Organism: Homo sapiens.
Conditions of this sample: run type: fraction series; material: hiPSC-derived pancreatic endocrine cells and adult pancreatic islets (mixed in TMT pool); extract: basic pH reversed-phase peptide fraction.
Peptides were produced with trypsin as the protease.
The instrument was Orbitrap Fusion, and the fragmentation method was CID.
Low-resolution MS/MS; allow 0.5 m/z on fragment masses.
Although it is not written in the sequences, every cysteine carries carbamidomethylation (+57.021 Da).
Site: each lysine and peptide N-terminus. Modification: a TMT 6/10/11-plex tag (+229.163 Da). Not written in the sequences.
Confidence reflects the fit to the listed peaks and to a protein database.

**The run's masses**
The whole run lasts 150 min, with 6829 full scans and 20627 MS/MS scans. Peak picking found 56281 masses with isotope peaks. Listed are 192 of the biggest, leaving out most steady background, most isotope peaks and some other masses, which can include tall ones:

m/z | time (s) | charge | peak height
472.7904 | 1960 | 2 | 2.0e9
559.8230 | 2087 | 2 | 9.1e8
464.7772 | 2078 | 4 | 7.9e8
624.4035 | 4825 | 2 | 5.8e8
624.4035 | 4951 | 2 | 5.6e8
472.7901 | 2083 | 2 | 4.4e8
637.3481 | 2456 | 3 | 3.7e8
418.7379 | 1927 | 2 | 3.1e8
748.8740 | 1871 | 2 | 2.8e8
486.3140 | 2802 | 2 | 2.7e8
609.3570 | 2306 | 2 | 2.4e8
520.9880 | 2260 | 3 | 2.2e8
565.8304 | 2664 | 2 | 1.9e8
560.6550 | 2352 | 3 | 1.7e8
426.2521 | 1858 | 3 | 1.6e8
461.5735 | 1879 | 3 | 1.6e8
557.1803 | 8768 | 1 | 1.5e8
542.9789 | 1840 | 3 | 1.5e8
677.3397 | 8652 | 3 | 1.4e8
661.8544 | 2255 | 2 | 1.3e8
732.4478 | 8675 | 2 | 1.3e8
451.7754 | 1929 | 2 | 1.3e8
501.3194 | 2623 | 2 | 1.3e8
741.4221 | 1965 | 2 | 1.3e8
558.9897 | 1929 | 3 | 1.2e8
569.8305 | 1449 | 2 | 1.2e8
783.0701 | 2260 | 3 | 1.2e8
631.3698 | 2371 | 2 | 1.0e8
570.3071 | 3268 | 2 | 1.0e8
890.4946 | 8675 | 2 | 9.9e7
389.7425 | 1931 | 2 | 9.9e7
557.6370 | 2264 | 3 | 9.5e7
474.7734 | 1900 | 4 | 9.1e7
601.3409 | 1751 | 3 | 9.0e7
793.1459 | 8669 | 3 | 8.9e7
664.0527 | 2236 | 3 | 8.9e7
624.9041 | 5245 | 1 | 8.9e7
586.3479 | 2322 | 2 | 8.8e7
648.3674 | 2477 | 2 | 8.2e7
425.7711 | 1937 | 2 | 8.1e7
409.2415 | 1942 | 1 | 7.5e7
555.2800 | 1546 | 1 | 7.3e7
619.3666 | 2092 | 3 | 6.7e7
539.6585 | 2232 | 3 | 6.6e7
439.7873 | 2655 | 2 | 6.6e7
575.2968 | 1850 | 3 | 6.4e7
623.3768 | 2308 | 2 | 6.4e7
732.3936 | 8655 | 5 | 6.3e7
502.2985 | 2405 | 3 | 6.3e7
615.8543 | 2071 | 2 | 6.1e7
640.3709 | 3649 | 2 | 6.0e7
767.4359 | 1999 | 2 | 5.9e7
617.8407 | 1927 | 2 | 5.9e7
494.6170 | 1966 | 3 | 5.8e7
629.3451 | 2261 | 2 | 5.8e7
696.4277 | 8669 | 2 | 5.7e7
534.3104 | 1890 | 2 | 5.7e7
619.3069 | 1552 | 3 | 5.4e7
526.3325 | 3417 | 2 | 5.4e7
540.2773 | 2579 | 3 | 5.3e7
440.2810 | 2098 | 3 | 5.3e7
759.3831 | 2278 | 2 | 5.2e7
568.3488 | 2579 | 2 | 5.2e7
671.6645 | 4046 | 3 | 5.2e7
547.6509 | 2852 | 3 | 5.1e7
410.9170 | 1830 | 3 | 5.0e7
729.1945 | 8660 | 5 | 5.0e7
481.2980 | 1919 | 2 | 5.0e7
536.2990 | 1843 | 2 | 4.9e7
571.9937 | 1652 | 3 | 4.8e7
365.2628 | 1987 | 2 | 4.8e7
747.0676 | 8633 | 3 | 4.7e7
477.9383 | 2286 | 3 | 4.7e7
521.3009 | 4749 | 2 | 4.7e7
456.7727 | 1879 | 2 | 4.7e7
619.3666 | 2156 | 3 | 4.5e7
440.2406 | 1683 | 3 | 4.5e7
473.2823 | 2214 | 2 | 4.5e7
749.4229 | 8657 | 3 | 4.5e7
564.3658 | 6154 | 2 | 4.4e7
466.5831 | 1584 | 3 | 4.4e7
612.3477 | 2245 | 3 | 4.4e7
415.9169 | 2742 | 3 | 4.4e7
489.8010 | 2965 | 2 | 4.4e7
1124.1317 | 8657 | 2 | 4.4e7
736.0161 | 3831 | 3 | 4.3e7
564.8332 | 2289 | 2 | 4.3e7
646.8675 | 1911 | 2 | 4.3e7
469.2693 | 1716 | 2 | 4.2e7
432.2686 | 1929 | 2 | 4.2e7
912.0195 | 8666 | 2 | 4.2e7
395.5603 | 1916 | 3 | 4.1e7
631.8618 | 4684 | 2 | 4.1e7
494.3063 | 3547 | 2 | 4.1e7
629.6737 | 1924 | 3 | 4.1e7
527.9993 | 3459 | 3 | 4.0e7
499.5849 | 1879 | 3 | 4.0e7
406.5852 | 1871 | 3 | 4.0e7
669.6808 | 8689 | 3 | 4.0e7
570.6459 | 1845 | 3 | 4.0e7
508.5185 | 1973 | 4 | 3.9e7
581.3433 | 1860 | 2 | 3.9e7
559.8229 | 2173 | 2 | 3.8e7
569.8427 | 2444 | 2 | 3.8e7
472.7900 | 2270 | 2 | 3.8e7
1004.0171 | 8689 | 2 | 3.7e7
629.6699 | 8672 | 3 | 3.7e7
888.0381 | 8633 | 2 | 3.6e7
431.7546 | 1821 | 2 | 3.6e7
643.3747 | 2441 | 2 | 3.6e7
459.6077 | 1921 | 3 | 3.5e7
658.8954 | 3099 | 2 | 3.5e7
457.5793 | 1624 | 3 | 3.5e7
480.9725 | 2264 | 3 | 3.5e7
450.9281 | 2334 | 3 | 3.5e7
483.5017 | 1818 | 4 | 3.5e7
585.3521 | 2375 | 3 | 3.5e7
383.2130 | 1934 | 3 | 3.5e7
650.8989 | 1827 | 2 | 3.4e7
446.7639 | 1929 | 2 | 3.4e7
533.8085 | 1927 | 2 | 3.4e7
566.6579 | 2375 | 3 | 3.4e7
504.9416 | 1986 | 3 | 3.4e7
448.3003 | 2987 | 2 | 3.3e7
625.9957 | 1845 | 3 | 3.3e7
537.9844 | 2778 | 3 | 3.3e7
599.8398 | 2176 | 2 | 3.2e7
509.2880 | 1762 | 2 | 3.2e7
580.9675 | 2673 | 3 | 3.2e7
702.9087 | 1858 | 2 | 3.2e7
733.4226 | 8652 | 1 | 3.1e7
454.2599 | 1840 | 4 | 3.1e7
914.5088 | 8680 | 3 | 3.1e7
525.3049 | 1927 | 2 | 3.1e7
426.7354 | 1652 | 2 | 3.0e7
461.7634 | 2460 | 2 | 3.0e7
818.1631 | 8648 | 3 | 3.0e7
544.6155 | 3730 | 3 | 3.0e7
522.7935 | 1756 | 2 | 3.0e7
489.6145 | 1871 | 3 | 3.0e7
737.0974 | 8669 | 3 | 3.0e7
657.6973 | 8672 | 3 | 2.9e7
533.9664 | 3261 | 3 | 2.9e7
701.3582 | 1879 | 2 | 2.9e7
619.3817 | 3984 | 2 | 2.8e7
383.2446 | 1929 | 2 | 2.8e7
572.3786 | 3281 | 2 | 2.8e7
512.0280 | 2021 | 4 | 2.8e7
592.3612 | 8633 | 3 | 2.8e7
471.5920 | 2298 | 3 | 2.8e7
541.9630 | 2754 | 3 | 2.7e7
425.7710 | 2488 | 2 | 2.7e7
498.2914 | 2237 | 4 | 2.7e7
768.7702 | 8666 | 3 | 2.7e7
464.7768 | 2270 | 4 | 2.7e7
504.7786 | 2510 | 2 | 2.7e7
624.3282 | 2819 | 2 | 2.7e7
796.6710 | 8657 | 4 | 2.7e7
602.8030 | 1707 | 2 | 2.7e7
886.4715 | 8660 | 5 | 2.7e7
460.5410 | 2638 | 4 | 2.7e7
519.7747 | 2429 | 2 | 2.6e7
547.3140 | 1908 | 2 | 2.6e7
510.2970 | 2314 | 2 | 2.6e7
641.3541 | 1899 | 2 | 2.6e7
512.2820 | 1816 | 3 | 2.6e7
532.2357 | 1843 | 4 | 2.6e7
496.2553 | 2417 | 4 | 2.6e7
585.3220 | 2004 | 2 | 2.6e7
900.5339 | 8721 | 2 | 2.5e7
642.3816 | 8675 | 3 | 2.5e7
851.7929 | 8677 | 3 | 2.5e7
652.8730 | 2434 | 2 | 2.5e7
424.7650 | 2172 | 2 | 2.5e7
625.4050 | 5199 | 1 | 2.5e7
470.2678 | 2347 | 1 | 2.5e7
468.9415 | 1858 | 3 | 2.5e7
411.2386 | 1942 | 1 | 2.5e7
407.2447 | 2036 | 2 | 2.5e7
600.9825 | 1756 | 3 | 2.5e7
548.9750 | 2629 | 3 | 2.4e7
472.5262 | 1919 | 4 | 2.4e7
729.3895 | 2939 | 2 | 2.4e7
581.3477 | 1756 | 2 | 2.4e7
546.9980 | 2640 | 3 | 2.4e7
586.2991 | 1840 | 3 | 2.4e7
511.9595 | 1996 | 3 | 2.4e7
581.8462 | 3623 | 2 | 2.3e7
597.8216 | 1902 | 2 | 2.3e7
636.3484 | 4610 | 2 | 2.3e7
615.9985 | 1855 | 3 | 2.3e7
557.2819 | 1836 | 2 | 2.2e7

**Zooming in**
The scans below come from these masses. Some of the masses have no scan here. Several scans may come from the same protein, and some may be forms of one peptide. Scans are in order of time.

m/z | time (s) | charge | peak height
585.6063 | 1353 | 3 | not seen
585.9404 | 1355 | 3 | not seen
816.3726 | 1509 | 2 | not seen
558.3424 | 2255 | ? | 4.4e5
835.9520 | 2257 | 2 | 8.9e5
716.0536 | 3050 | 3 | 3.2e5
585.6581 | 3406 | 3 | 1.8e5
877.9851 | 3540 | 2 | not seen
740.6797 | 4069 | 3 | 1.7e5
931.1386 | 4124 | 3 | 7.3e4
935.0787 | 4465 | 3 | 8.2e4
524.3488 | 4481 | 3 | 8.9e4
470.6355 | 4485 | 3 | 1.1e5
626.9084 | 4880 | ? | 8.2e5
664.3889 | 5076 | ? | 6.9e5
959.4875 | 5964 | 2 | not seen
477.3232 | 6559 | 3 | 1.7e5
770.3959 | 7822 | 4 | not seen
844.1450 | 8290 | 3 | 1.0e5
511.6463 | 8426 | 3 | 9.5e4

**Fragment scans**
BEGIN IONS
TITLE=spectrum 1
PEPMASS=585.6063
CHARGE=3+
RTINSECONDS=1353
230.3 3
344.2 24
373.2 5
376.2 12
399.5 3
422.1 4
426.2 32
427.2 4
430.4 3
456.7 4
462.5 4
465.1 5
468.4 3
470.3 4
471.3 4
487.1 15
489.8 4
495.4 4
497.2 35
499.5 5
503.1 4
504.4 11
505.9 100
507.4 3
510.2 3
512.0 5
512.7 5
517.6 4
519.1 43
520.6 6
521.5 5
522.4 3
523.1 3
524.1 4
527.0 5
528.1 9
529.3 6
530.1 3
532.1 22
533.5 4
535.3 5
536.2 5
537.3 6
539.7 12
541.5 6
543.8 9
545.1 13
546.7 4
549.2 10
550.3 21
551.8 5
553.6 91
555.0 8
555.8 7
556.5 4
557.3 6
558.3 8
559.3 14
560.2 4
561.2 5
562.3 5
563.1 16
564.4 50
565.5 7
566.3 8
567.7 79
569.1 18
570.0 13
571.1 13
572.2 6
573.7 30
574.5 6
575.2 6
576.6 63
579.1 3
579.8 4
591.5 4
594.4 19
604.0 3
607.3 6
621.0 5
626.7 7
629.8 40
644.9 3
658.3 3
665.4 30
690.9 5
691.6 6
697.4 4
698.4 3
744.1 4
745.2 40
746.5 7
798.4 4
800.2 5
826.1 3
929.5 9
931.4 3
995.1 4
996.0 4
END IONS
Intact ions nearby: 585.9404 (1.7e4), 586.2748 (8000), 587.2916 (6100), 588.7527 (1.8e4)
Fragment ions:
564.4  y(11)^2
629.8  b(10)^2
497.2  y(5)
426.2  y(4)
665.4  b(11)^2
550.3  y(6)-H2O
594.4  b(9)^2
929.5  b(7)
471.3  a(3)
697.4  y(7)
427.2  y(4) 13C
Assignment: GPDEDGEEEAAPGPR
Reliability: probable, 90%
Source protein: Protein tweety homolog 3 (TTYH3, Q9C0H2)

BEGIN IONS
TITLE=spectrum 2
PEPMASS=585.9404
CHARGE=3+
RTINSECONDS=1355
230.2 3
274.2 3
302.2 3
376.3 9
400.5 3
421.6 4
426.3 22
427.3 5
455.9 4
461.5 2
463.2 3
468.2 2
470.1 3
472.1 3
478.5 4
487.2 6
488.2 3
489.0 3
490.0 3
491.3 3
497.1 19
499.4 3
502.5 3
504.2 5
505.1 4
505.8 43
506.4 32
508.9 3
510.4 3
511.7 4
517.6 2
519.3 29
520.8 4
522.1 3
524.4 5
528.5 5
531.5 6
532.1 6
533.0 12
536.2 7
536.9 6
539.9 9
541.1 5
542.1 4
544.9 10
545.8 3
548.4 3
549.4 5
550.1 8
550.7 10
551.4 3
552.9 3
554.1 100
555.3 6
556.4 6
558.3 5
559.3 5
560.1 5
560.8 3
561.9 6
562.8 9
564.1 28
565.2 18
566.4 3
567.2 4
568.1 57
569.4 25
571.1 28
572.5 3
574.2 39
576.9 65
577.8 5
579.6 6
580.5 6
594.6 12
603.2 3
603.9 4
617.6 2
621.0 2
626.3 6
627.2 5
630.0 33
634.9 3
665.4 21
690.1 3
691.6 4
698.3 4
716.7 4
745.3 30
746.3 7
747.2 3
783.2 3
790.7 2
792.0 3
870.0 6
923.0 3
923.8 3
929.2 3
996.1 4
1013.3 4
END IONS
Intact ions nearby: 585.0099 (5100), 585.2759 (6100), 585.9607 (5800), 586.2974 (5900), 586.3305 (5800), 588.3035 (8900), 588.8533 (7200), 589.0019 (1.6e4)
Fragment ions:
568.1  y(6)
630.0  b(10)^2
506.4  y(10)^2
564.1  y(11)^2
426.3  y(4)
665.4  b(11)^2
497.1  y(5)
594.6  b(9)^2
427.3  y(4) 13C
929.2  b(7)
Assignment: GPDEDGEEEAAPGPR at M+1
Reliability: uncertain, 60%
Source protein: Protein tweety homolog 3 (TTYH3, Q9C0H2), if the peptide is right

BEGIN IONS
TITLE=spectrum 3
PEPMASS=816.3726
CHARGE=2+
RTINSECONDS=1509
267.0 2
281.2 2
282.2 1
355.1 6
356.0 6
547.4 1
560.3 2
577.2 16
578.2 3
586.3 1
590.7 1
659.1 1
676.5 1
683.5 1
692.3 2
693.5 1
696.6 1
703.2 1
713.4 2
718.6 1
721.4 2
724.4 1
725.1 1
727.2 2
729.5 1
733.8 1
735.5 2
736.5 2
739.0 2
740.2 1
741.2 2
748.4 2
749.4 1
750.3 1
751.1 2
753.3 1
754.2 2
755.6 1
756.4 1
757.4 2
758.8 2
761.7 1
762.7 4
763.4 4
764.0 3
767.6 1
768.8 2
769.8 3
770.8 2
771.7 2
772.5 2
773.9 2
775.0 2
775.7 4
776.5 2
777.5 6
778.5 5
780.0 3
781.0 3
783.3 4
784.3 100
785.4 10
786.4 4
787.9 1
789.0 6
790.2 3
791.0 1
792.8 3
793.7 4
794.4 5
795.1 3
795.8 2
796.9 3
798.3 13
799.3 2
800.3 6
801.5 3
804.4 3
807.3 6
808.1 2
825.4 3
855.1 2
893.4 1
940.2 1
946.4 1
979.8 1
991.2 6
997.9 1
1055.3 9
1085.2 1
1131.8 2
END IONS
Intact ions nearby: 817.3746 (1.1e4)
Fragment ions: nothing assigned
Assignment: not identified

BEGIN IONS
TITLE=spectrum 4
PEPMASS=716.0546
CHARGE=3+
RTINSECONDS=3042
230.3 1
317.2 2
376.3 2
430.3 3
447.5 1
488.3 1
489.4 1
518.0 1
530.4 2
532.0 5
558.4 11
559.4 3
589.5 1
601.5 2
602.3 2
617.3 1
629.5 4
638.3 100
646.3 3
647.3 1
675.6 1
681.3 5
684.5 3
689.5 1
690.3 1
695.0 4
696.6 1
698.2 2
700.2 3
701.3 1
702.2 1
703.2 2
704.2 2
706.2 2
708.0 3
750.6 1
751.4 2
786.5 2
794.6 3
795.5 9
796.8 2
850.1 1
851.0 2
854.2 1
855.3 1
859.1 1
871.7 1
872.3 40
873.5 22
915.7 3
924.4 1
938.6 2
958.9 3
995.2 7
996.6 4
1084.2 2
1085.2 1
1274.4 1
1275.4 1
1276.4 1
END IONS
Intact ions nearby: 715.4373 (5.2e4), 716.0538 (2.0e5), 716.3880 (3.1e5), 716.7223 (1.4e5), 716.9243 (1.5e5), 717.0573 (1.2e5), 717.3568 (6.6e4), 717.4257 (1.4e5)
Fragment ions:
638.3  b(10)^2 or b(4)-NH3
872.3  y(8)
873.5  y(8) 13C
558.4  b(3)
532.0  b(8)^2
646.3  y(6)
559.4  b(3) 13C
430.3  b(2)
915.7  y(17)^2
851.0  b(14)^2
698.2  y(13)^2
647.3  y(6) 13C
Assignment: SLQPPPGRPDPELSSSPR
Reliability: probable, 90%
Source protein: Serine/threonine-protein kinase BRSK1 (BRSK1, Q8TDC3)

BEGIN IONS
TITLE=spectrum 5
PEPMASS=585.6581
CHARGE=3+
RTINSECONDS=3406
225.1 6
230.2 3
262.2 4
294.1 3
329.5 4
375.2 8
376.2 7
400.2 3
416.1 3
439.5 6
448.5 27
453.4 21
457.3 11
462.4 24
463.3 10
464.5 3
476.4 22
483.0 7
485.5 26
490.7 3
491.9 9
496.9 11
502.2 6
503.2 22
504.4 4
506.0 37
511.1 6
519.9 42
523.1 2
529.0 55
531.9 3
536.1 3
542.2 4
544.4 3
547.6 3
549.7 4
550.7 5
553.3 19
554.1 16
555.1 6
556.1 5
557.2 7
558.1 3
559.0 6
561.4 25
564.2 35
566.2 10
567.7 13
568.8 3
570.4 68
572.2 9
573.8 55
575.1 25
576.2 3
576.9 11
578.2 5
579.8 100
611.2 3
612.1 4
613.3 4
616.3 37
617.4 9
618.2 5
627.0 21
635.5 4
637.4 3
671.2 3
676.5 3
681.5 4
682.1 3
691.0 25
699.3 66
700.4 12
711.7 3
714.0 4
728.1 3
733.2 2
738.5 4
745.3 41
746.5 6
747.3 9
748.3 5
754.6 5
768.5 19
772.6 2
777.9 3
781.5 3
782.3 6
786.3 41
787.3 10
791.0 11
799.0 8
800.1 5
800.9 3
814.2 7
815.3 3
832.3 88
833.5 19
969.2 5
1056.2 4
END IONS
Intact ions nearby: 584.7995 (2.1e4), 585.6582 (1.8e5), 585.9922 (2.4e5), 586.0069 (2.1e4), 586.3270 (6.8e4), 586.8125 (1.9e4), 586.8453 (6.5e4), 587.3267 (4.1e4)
Fragment ions:
579.8  prec-H2O^3
832.3  y(7)
570.4  b(9)^2 or b(4)
699.3  b(5)
529.0  y(9)^2
786.3  b(6)
745.3  y(6)
506.0  b(8)^2
616.3  y(5)
485.5  y(8)^2
561.4  b(9)-H2O^2
691.0  b(11)^2
462.4  b(7)^2
503.2  y(4)
476.4  y(13)^3 or y(8)-H2O^2
453.4  b(7)-H2O^2
627.0  b(10)^2
833.5  y(7) 13C
700.4  b(5) 13C
791.0  b(13)^2
496.9  b(8)-H2O^2
457.3  b(3)
787.3  b(6) 13C
617.4  y(5) 13C
747.3  b(12)^2
375.2  y(3)
746.5  y(6) 13C
262.2  y(2)
504.4  y(4) 13C
400.2  b(2)
Assignment: VAGIESHSELQISR
Reliability: secure, 99%
Source protein: Nuclear mitotic apparatus protein 1 (NUMA1, Q14980)

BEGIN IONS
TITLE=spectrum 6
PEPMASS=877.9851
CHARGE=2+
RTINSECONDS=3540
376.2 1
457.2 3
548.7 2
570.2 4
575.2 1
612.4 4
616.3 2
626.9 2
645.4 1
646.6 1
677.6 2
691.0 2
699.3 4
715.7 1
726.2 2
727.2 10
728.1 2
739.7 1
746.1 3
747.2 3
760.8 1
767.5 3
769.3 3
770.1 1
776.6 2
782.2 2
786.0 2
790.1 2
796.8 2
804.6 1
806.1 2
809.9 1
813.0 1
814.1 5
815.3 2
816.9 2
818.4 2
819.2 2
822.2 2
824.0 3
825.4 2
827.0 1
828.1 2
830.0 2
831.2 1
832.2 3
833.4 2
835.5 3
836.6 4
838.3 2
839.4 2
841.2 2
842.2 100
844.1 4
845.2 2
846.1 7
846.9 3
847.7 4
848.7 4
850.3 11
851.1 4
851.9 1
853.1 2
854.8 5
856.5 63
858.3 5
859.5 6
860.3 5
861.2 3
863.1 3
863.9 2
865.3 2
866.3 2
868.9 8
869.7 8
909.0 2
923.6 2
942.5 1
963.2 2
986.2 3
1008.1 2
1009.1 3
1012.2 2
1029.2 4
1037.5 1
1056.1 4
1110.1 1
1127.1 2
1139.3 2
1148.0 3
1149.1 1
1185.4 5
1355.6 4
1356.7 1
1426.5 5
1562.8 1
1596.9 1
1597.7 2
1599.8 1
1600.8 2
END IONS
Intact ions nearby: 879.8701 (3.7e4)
Same neutral mass as scan 5, in a different charge state, but 2 min later. Shared peaks include scan 5's b(3), b(5), y(5) and y(7).
Fragment ions:
727.2  y(6)-H2O
869.7  prec-NH3^2
868.9  prec-H2O^2
1185.4  y(10)
1426.5  y(13)
570.2  b(4)
699.3  b(5)
1355.6  y(12)
832.2  y(7)
457.2  b(3)
616.3  y(5)
833.4  y(7) 13C
1139.3  b(9)
728.1  y(6)-H2O 13C
1356.7  y(12) 13C
Assignment: VAGIESHSELQISR
Reliability: probable, 90%
Source protein: Nuclear mitotic apparatus protein 1 (NUMA1, Q14980)

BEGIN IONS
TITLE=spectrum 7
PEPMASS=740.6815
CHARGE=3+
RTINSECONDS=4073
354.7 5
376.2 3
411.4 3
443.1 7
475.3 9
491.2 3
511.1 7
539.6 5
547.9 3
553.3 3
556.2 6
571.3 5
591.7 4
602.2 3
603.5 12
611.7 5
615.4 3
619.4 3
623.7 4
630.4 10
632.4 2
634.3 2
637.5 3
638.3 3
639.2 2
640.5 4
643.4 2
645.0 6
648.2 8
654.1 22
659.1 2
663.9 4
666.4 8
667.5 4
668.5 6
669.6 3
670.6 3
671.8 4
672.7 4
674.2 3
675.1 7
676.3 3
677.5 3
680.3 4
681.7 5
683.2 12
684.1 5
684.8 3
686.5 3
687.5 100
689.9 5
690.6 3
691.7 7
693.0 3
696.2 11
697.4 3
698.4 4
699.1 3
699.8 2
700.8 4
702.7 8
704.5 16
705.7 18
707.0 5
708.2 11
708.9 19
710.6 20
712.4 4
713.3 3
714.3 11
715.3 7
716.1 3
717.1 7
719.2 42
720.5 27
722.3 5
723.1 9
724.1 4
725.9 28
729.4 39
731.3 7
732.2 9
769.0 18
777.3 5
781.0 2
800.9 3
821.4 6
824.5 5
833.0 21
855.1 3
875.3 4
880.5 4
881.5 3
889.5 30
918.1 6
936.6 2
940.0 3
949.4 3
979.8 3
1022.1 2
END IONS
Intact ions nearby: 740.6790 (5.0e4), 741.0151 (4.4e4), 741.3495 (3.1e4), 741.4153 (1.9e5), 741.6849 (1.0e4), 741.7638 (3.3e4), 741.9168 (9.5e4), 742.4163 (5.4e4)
Fragment ions: nothing assigned
Assignment: unidentified

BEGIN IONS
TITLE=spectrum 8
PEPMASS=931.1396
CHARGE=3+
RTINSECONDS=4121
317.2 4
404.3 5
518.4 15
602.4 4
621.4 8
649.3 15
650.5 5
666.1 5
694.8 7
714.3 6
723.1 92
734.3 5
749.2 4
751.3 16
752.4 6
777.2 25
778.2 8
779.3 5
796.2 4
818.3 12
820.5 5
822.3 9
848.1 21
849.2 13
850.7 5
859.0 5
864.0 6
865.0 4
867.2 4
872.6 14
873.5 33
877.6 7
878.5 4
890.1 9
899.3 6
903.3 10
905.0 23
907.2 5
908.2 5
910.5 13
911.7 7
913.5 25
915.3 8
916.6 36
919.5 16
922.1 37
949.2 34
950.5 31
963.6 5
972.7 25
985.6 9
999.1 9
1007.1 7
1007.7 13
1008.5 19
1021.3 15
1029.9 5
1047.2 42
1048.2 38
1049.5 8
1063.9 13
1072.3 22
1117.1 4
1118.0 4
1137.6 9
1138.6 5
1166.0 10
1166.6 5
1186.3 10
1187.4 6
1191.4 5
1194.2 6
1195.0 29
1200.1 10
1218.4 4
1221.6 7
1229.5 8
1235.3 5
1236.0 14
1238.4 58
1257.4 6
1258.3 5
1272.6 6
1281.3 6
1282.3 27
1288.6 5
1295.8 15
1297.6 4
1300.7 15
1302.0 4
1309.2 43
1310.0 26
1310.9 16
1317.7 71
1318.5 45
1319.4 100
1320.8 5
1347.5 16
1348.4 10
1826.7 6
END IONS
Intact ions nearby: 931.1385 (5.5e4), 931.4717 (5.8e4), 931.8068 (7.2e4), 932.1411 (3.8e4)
Fragment ions:
1319.4  a(12)
723.1  y(14)^2
1238.4  y(25)^2
1309.2  b(25)^2
1047.2  y(10)
922.1  y(18)^2
949.2  b(8)
873.5  y(17)^2
950.5  y(9)
1195.0  y(24)^2
777.2  b(6)
972.7  y(19)^2
1072.3  y(21)^2
848.1  b(7)
1008.5  y(20)^2
751.3  y(7)
1347.5  b(12)
1021.3  b(19)^2
649.3  b(5)
1236.0  b(24)^2
849.2  b(7) 13C
1166.0  y(23)^2
1348.4  b(12) 13C
1200.1  b(23)^2
985.6  b(18)^2
822.3  y(8)
1137.6  y(22)^2
778.2  b(6) 13C
752.4  y(7) 13C
1257.4  y(12)-NH3
1258.3  y(12)-NH3 13C
650.5  b(5) 13C
749.2  a(6)
1218.4  b(11)
Assignment: SSGGMQATPATEGLARPQAPSSSAFR
Reliability: secure, 99%
Source protein: Zinc finger protein 219 (ZNF219, Q9P2Y4)

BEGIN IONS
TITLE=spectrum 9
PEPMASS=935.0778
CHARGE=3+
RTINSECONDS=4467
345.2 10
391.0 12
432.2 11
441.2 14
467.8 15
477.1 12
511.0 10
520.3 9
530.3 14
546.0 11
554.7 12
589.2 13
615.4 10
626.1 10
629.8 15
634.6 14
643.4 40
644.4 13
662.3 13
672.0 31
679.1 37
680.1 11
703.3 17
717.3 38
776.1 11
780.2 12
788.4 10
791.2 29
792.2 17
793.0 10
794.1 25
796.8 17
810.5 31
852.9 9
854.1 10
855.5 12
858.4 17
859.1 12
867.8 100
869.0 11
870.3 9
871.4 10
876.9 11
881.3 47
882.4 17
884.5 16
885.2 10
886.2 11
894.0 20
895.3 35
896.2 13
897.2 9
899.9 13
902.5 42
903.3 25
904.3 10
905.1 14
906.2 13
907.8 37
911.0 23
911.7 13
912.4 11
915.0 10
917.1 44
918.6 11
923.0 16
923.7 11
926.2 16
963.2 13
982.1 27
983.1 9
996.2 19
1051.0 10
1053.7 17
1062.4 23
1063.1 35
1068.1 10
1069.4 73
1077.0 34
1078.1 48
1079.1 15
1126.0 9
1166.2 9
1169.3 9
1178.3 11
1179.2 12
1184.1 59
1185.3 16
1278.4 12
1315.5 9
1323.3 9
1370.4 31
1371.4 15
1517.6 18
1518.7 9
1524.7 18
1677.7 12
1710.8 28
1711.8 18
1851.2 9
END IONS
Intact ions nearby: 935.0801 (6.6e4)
Fragment ions:
867.8  b(14)^2
1069.4  y(10)
1184.1  y(11)
881.3  b(7)
902.5  b(15)-H2O^2
717.3  b(12)^2
679.1  y(6)
1063.1  b(18)^2
895.3  y(8)
810.5  b(13)^2
1370.4  y(12)
794.1  y(7)
1517.6  y(13)
882.4  b(7) 13C
926.2  y(16)^2
1185.3  y(11) 13C
1371.4  y(12) 13C
441.2  b(7)^2
530.3  b(4)
896.2  y(8) 13C
911.7  b(15)^2
780.2  b(6)
680.1  y(6) 13C
345.2  b(1)
1518.7  y(13) 13C
520.3  b(9)^2
1126.0  b(20)-H2O^2
Assignment: N[Deamidated]GAGLHTASSCFWDSSTDGSCTVR
Reliability: secure, 98%
Source protein: Dynein light chain Tctex-type 1 (DYNLT1, P63172)

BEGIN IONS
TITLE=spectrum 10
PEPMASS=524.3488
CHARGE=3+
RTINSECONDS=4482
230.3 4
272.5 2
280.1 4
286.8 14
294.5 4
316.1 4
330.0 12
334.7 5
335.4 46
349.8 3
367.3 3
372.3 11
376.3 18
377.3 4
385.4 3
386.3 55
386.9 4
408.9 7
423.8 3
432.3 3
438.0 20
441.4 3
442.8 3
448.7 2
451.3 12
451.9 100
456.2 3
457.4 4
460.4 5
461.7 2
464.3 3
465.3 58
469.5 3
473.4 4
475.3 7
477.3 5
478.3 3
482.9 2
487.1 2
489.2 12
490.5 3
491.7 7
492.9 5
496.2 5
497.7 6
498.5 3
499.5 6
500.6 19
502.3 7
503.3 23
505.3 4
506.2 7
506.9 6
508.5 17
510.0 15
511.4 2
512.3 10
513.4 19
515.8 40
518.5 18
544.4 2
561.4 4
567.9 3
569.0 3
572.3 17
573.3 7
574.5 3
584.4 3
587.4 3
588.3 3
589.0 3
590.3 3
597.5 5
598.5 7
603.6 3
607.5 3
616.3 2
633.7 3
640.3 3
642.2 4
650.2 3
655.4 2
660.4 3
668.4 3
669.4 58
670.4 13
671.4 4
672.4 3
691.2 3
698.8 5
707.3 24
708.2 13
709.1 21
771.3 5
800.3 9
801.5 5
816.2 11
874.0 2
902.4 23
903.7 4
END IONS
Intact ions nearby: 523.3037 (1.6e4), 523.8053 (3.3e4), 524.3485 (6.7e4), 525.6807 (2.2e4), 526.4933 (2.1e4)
Fragment ions:
451.9  b(4)^2
669.4  y(4)
386.3  b(3)^2
335.4  y(4)^2
902.4  b(4)
500.6  b(5)^2
518.5  prec-H2O^3
376.3  y(1)
572.3  y(3)
286.8  y(3)^2
670.4  y(4) 13C
330.0  b(2)^2
800.3  y(5)
573.3  y(3) 13C
475.3  y(2)
377.3  y(1) 13C
587.4  b(1)
Assignment: KALMPPVK
Reliability: secure, 99%
Source protein: Rho GTPase-activating protein 12 (ARHGAP12, Q8IWW6)

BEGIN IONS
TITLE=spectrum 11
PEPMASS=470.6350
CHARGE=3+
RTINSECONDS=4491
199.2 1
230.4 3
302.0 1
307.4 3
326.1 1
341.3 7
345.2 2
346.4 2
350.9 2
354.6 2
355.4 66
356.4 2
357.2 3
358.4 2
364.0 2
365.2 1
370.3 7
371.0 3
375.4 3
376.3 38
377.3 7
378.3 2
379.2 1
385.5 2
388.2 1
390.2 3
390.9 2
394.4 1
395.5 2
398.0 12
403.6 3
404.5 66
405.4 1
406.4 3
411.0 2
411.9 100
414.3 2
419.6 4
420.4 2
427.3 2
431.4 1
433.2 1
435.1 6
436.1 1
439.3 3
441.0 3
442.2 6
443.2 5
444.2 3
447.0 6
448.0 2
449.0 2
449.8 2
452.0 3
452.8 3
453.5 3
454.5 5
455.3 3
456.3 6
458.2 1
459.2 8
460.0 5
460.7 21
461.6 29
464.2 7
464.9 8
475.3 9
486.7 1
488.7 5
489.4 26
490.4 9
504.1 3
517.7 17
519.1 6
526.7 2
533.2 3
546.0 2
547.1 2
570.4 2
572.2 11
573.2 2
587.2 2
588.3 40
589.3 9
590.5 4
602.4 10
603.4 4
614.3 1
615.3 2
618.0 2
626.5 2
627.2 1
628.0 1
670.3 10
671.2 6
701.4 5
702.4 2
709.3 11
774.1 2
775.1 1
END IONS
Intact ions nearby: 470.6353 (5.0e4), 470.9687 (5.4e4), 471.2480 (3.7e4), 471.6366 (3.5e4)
Fragment ions:
411.9  b(5)^2
355.4  b(4)^2
588.3  y(3)
376.3  y(1)
517.7  b(7)^2
572.2  b(3)
709.3  b(4)
589.3  y(3) 13C
475.3  y(2)
459.2  b(6)-H2O^2
377.3  y(1) 13C
701.4  y(4)
573.2  b(3) 13C
702.4  y(4) 13C
Assignment: DVQHLLVK
Reliability: secure, 99%
Source protein: Proprotein convertase subtilisin/kexin type 6 (PCSK6, P29122)

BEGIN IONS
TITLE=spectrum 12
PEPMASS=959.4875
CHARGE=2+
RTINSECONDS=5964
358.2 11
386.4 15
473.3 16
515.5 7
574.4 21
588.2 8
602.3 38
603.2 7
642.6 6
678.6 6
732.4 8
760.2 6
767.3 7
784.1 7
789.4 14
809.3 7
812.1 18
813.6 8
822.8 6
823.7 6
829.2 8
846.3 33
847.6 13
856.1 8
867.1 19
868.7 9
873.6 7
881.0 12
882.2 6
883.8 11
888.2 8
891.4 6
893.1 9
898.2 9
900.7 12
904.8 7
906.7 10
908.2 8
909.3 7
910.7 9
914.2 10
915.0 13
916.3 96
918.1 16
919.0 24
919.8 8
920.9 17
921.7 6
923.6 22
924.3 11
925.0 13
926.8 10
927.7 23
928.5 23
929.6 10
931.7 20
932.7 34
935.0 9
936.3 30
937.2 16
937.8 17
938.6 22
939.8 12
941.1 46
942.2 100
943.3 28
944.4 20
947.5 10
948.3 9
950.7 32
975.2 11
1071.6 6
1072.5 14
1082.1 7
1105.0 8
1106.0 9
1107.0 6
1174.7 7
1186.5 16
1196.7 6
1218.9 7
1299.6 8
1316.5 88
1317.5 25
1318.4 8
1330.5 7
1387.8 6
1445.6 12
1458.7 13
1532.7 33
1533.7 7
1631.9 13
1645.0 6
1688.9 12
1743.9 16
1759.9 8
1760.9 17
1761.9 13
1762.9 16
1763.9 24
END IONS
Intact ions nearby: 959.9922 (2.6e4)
Fragment ions:
1316.5  y(12)
602.3  b(4)
846.3  y(8)
1532.7  y(14)
950.7  prec-H2O^2
1317.5  y(12) 13C
812.1  b(6)
1743.9  b(15)
1186.5  b(9)
473.3  b(3)
1072.5  b(8)
1458.7  b(13)
1631.9  y(15)
1445.6  y(13)
975.2  y(9)
358.2  a(2)
588.2  y(5)
829.2  y(8)-NH3
1299.6  y(12)-NH3
732.4  y(7)
603.2  b(4) 13C
1330.5  b(11)
1533.7  y(14) 13C
Assignment: GVSEPLMENGSGAWVR
Reliability: secure, 99%
Source protein: Lysosomal alpha-mannosidase (MAN2B1, O00754)

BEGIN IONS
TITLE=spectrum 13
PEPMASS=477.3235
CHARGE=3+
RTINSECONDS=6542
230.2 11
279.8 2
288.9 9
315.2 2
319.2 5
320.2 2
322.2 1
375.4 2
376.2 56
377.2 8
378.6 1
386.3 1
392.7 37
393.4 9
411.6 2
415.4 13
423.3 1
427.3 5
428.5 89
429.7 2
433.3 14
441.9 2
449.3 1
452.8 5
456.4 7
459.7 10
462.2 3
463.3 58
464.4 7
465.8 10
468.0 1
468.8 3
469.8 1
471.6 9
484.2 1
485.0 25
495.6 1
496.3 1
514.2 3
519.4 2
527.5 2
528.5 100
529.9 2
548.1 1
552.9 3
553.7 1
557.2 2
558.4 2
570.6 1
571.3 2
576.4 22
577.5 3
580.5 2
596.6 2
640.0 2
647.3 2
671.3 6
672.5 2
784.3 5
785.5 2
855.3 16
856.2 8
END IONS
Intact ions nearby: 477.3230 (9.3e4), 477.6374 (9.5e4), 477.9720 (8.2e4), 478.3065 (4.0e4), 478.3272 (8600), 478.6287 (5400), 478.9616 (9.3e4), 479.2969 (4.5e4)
Fragment ions: nothing assigned
Assignment: no peptide assigned

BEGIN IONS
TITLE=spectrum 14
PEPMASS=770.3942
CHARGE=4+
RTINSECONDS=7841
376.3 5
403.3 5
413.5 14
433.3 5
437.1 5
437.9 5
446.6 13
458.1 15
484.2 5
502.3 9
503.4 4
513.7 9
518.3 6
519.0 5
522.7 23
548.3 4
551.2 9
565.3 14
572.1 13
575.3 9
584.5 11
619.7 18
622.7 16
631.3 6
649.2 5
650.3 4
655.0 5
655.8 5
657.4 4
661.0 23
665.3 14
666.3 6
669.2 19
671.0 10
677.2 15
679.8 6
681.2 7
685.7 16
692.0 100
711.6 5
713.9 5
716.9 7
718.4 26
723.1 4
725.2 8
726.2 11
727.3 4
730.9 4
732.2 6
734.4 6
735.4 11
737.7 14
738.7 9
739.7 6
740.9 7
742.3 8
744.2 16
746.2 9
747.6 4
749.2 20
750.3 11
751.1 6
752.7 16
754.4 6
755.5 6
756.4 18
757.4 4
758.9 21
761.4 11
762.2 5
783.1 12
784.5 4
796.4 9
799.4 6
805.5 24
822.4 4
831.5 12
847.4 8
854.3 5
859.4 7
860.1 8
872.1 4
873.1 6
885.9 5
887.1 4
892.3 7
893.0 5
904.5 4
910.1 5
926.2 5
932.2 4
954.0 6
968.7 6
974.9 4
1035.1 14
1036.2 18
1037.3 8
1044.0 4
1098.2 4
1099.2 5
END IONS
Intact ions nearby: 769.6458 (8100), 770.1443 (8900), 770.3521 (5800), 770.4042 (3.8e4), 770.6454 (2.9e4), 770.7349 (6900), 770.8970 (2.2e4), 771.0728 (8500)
Fragment ions:
669.2  b(8)^2
458.1  b(4)^2
665.3  y(5) or y(11)^2
783.1  b(10)^2
502.3  y(4)
403.3  y(3)
503.4  y(4) 13C
Assignment: LVKDGEHVIDQGDDGDNFYVIDR at M+1
Reliability: favoured, 70%
Next best: LVKDGEHVIDQ[Deamidated]GDDGDNFYVIDR [outside chance, 5%]
Source protein: cAMP-dependent protein kinase type II-beta regulatory subunit (PRKAR2B, P31323), if the peptide is right

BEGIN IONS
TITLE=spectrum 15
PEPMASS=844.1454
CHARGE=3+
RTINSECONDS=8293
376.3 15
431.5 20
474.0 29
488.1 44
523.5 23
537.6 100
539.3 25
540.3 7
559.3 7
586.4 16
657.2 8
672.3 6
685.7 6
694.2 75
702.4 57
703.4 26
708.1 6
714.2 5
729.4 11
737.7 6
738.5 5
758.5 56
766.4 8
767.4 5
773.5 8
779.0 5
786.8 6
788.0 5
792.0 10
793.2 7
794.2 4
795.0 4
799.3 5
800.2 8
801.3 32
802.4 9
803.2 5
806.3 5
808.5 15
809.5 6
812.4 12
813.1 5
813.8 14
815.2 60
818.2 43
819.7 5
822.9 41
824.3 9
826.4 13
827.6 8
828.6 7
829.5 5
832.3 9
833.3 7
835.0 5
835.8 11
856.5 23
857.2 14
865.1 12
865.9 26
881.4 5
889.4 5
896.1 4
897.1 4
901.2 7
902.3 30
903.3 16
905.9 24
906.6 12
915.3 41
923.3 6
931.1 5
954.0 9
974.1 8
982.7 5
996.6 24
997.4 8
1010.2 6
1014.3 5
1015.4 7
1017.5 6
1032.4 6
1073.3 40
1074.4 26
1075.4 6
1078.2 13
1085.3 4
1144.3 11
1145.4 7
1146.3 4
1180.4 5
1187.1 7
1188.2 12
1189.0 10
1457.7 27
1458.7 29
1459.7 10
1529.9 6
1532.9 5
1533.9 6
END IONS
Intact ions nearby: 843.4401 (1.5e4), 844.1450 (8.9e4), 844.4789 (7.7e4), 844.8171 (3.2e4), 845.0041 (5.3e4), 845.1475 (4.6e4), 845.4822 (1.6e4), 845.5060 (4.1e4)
Fragment ions:
537.6  b(5)^2
694.2  b(8)^2
815.2  b(10)^2
702.4  y(3)
758.5  b(9)^2
488.1  b(4)^2
915.3  b(12)^2
1073.3  b(5)
801.3  y(4)
902.3  y(5)
1458.7  y(10) 13C
1457.7  y(10)
1074.4  b(5) 13C
865.9  b(11)^2
703.4  y(3) 13C
539.3  y(2)
905.9  b(12)-H2O^2
996.6  b(13)^2
856.5  b(11)-H2O^2
431.5  b(3)^2
903.3  y(5) 13C
376.3  y(1)
826.4  y(12)-H2O^2
1078.2  b(14)^2
835.8  y(12)^2
1144.3  y(7)
729.4  y(10)^2
802.4  y(4) 13C
1145.4  y(7) 13C
540.3  y(2) 13C
559.3  a(1)
1015.4  y(6)
779.0  y(11)^2
Assignment: KCNLVPTDEITVYYK
Reliability: secure, 99%
Source protein: Isoleucine--tRNA ligase, cytoplasmic (IARS1, P41252)

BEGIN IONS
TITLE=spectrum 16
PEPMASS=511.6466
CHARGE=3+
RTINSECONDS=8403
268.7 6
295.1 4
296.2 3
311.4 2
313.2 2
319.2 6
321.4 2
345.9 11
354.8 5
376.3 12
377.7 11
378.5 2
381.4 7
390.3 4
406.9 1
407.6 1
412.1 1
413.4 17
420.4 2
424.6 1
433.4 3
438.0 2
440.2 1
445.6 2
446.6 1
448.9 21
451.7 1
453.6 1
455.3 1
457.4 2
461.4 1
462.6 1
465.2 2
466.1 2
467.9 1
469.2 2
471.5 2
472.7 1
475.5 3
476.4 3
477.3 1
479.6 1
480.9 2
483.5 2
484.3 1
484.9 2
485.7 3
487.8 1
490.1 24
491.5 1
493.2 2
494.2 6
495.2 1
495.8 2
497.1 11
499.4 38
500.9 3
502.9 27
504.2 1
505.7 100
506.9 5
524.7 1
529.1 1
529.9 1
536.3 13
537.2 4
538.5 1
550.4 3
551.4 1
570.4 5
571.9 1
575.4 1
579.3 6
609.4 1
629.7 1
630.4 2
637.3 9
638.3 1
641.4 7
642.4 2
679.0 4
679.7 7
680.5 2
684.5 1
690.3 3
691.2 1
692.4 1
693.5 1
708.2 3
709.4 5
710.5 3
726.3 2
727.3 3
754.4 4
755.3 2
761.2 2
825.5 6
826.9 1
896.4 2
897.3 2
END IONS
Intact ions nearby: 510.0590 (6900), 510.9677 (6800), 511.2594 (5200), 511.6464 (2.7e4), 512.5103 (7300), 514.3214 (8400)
Fragment ions:
505.7  prec-H2O^3
499.4  b(8)^2
448.9  b(7)^2
413.4  b(6)^2
536.3  y(2)
376.3  y(1)
377.7  b(5)^2
637.3  y(3)
641.4  b(4)
579.3  b(9)^2
825.5  b(6)
537.2  y(2) 13C
390.3  y(5)^2
642.4  b(4) 13C
638.3  y(3) 13C
Assignment: LGQLLAATCK
Reliability: secure, 99%
Source protein: Integrator complex subunit 8 (INTS8, Q75QN2)

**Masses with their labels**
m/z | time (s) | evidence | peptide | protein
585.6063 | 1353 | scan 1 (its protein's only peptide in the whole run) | GPDEDGEEEAAPGPR | TTYH3 (rests on one peptide)
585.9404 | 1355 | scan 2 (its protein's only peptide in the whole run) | GPDEDGEEEAAPGPR at M+1 (uncertain) | TTYH3, if the peptide is right (rests on one peptide)
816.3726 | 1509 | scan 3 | not assigned | -
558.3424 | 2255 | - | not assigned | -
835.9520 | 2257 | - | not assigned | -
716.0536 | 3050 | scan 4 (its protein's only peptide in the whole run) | SLQPPPGRPDPELSSSPR | BRSK1 (rests on one peptide)
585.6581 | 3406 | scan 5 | VAGIESHSELQISR | NUMA1
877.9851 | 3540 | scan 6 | VAGIESHSELQISR | NUMA1
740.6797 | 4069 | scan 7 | not assigned | -
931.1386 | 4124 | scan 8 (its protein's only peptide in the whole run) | SSGGMQATPATEGLARPQAPSSSAFR | ZNF219 (rests on one peptide)
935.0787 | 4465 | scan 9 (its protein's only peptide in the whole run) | N[Deamidated]GAGLHTASSCFWDSSTDGSCTVR | DYNLT1 (rests on one peptide)
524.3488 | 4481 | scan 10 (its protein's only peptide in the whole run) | KALMPPVK | ARHGAP12 (rests on one peptide)
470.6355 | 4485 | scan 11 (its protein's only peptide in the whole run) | DVQHLLVK | PCSK6 (rests on one peptide)
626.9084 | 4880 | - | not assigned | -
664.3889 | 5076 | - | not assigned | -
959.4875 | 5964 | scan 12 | GVSEPLMENGSGAWVR | MAN2B1
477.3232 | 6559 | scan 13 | not assigned | -
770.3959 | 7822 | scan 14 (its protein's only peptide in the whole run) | LVKDGEHVIDQGDDGDNFYVIDR at M+1 (uncertain) | PRKAR2B, if the peptide is right (rests on one peptide)
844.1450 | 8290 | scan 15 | KCNLVPTDEITVYYK | IARS1
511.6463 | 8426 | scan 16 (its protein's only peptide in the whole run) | LGQLLAATCK | INTS8 (rests on one peptide)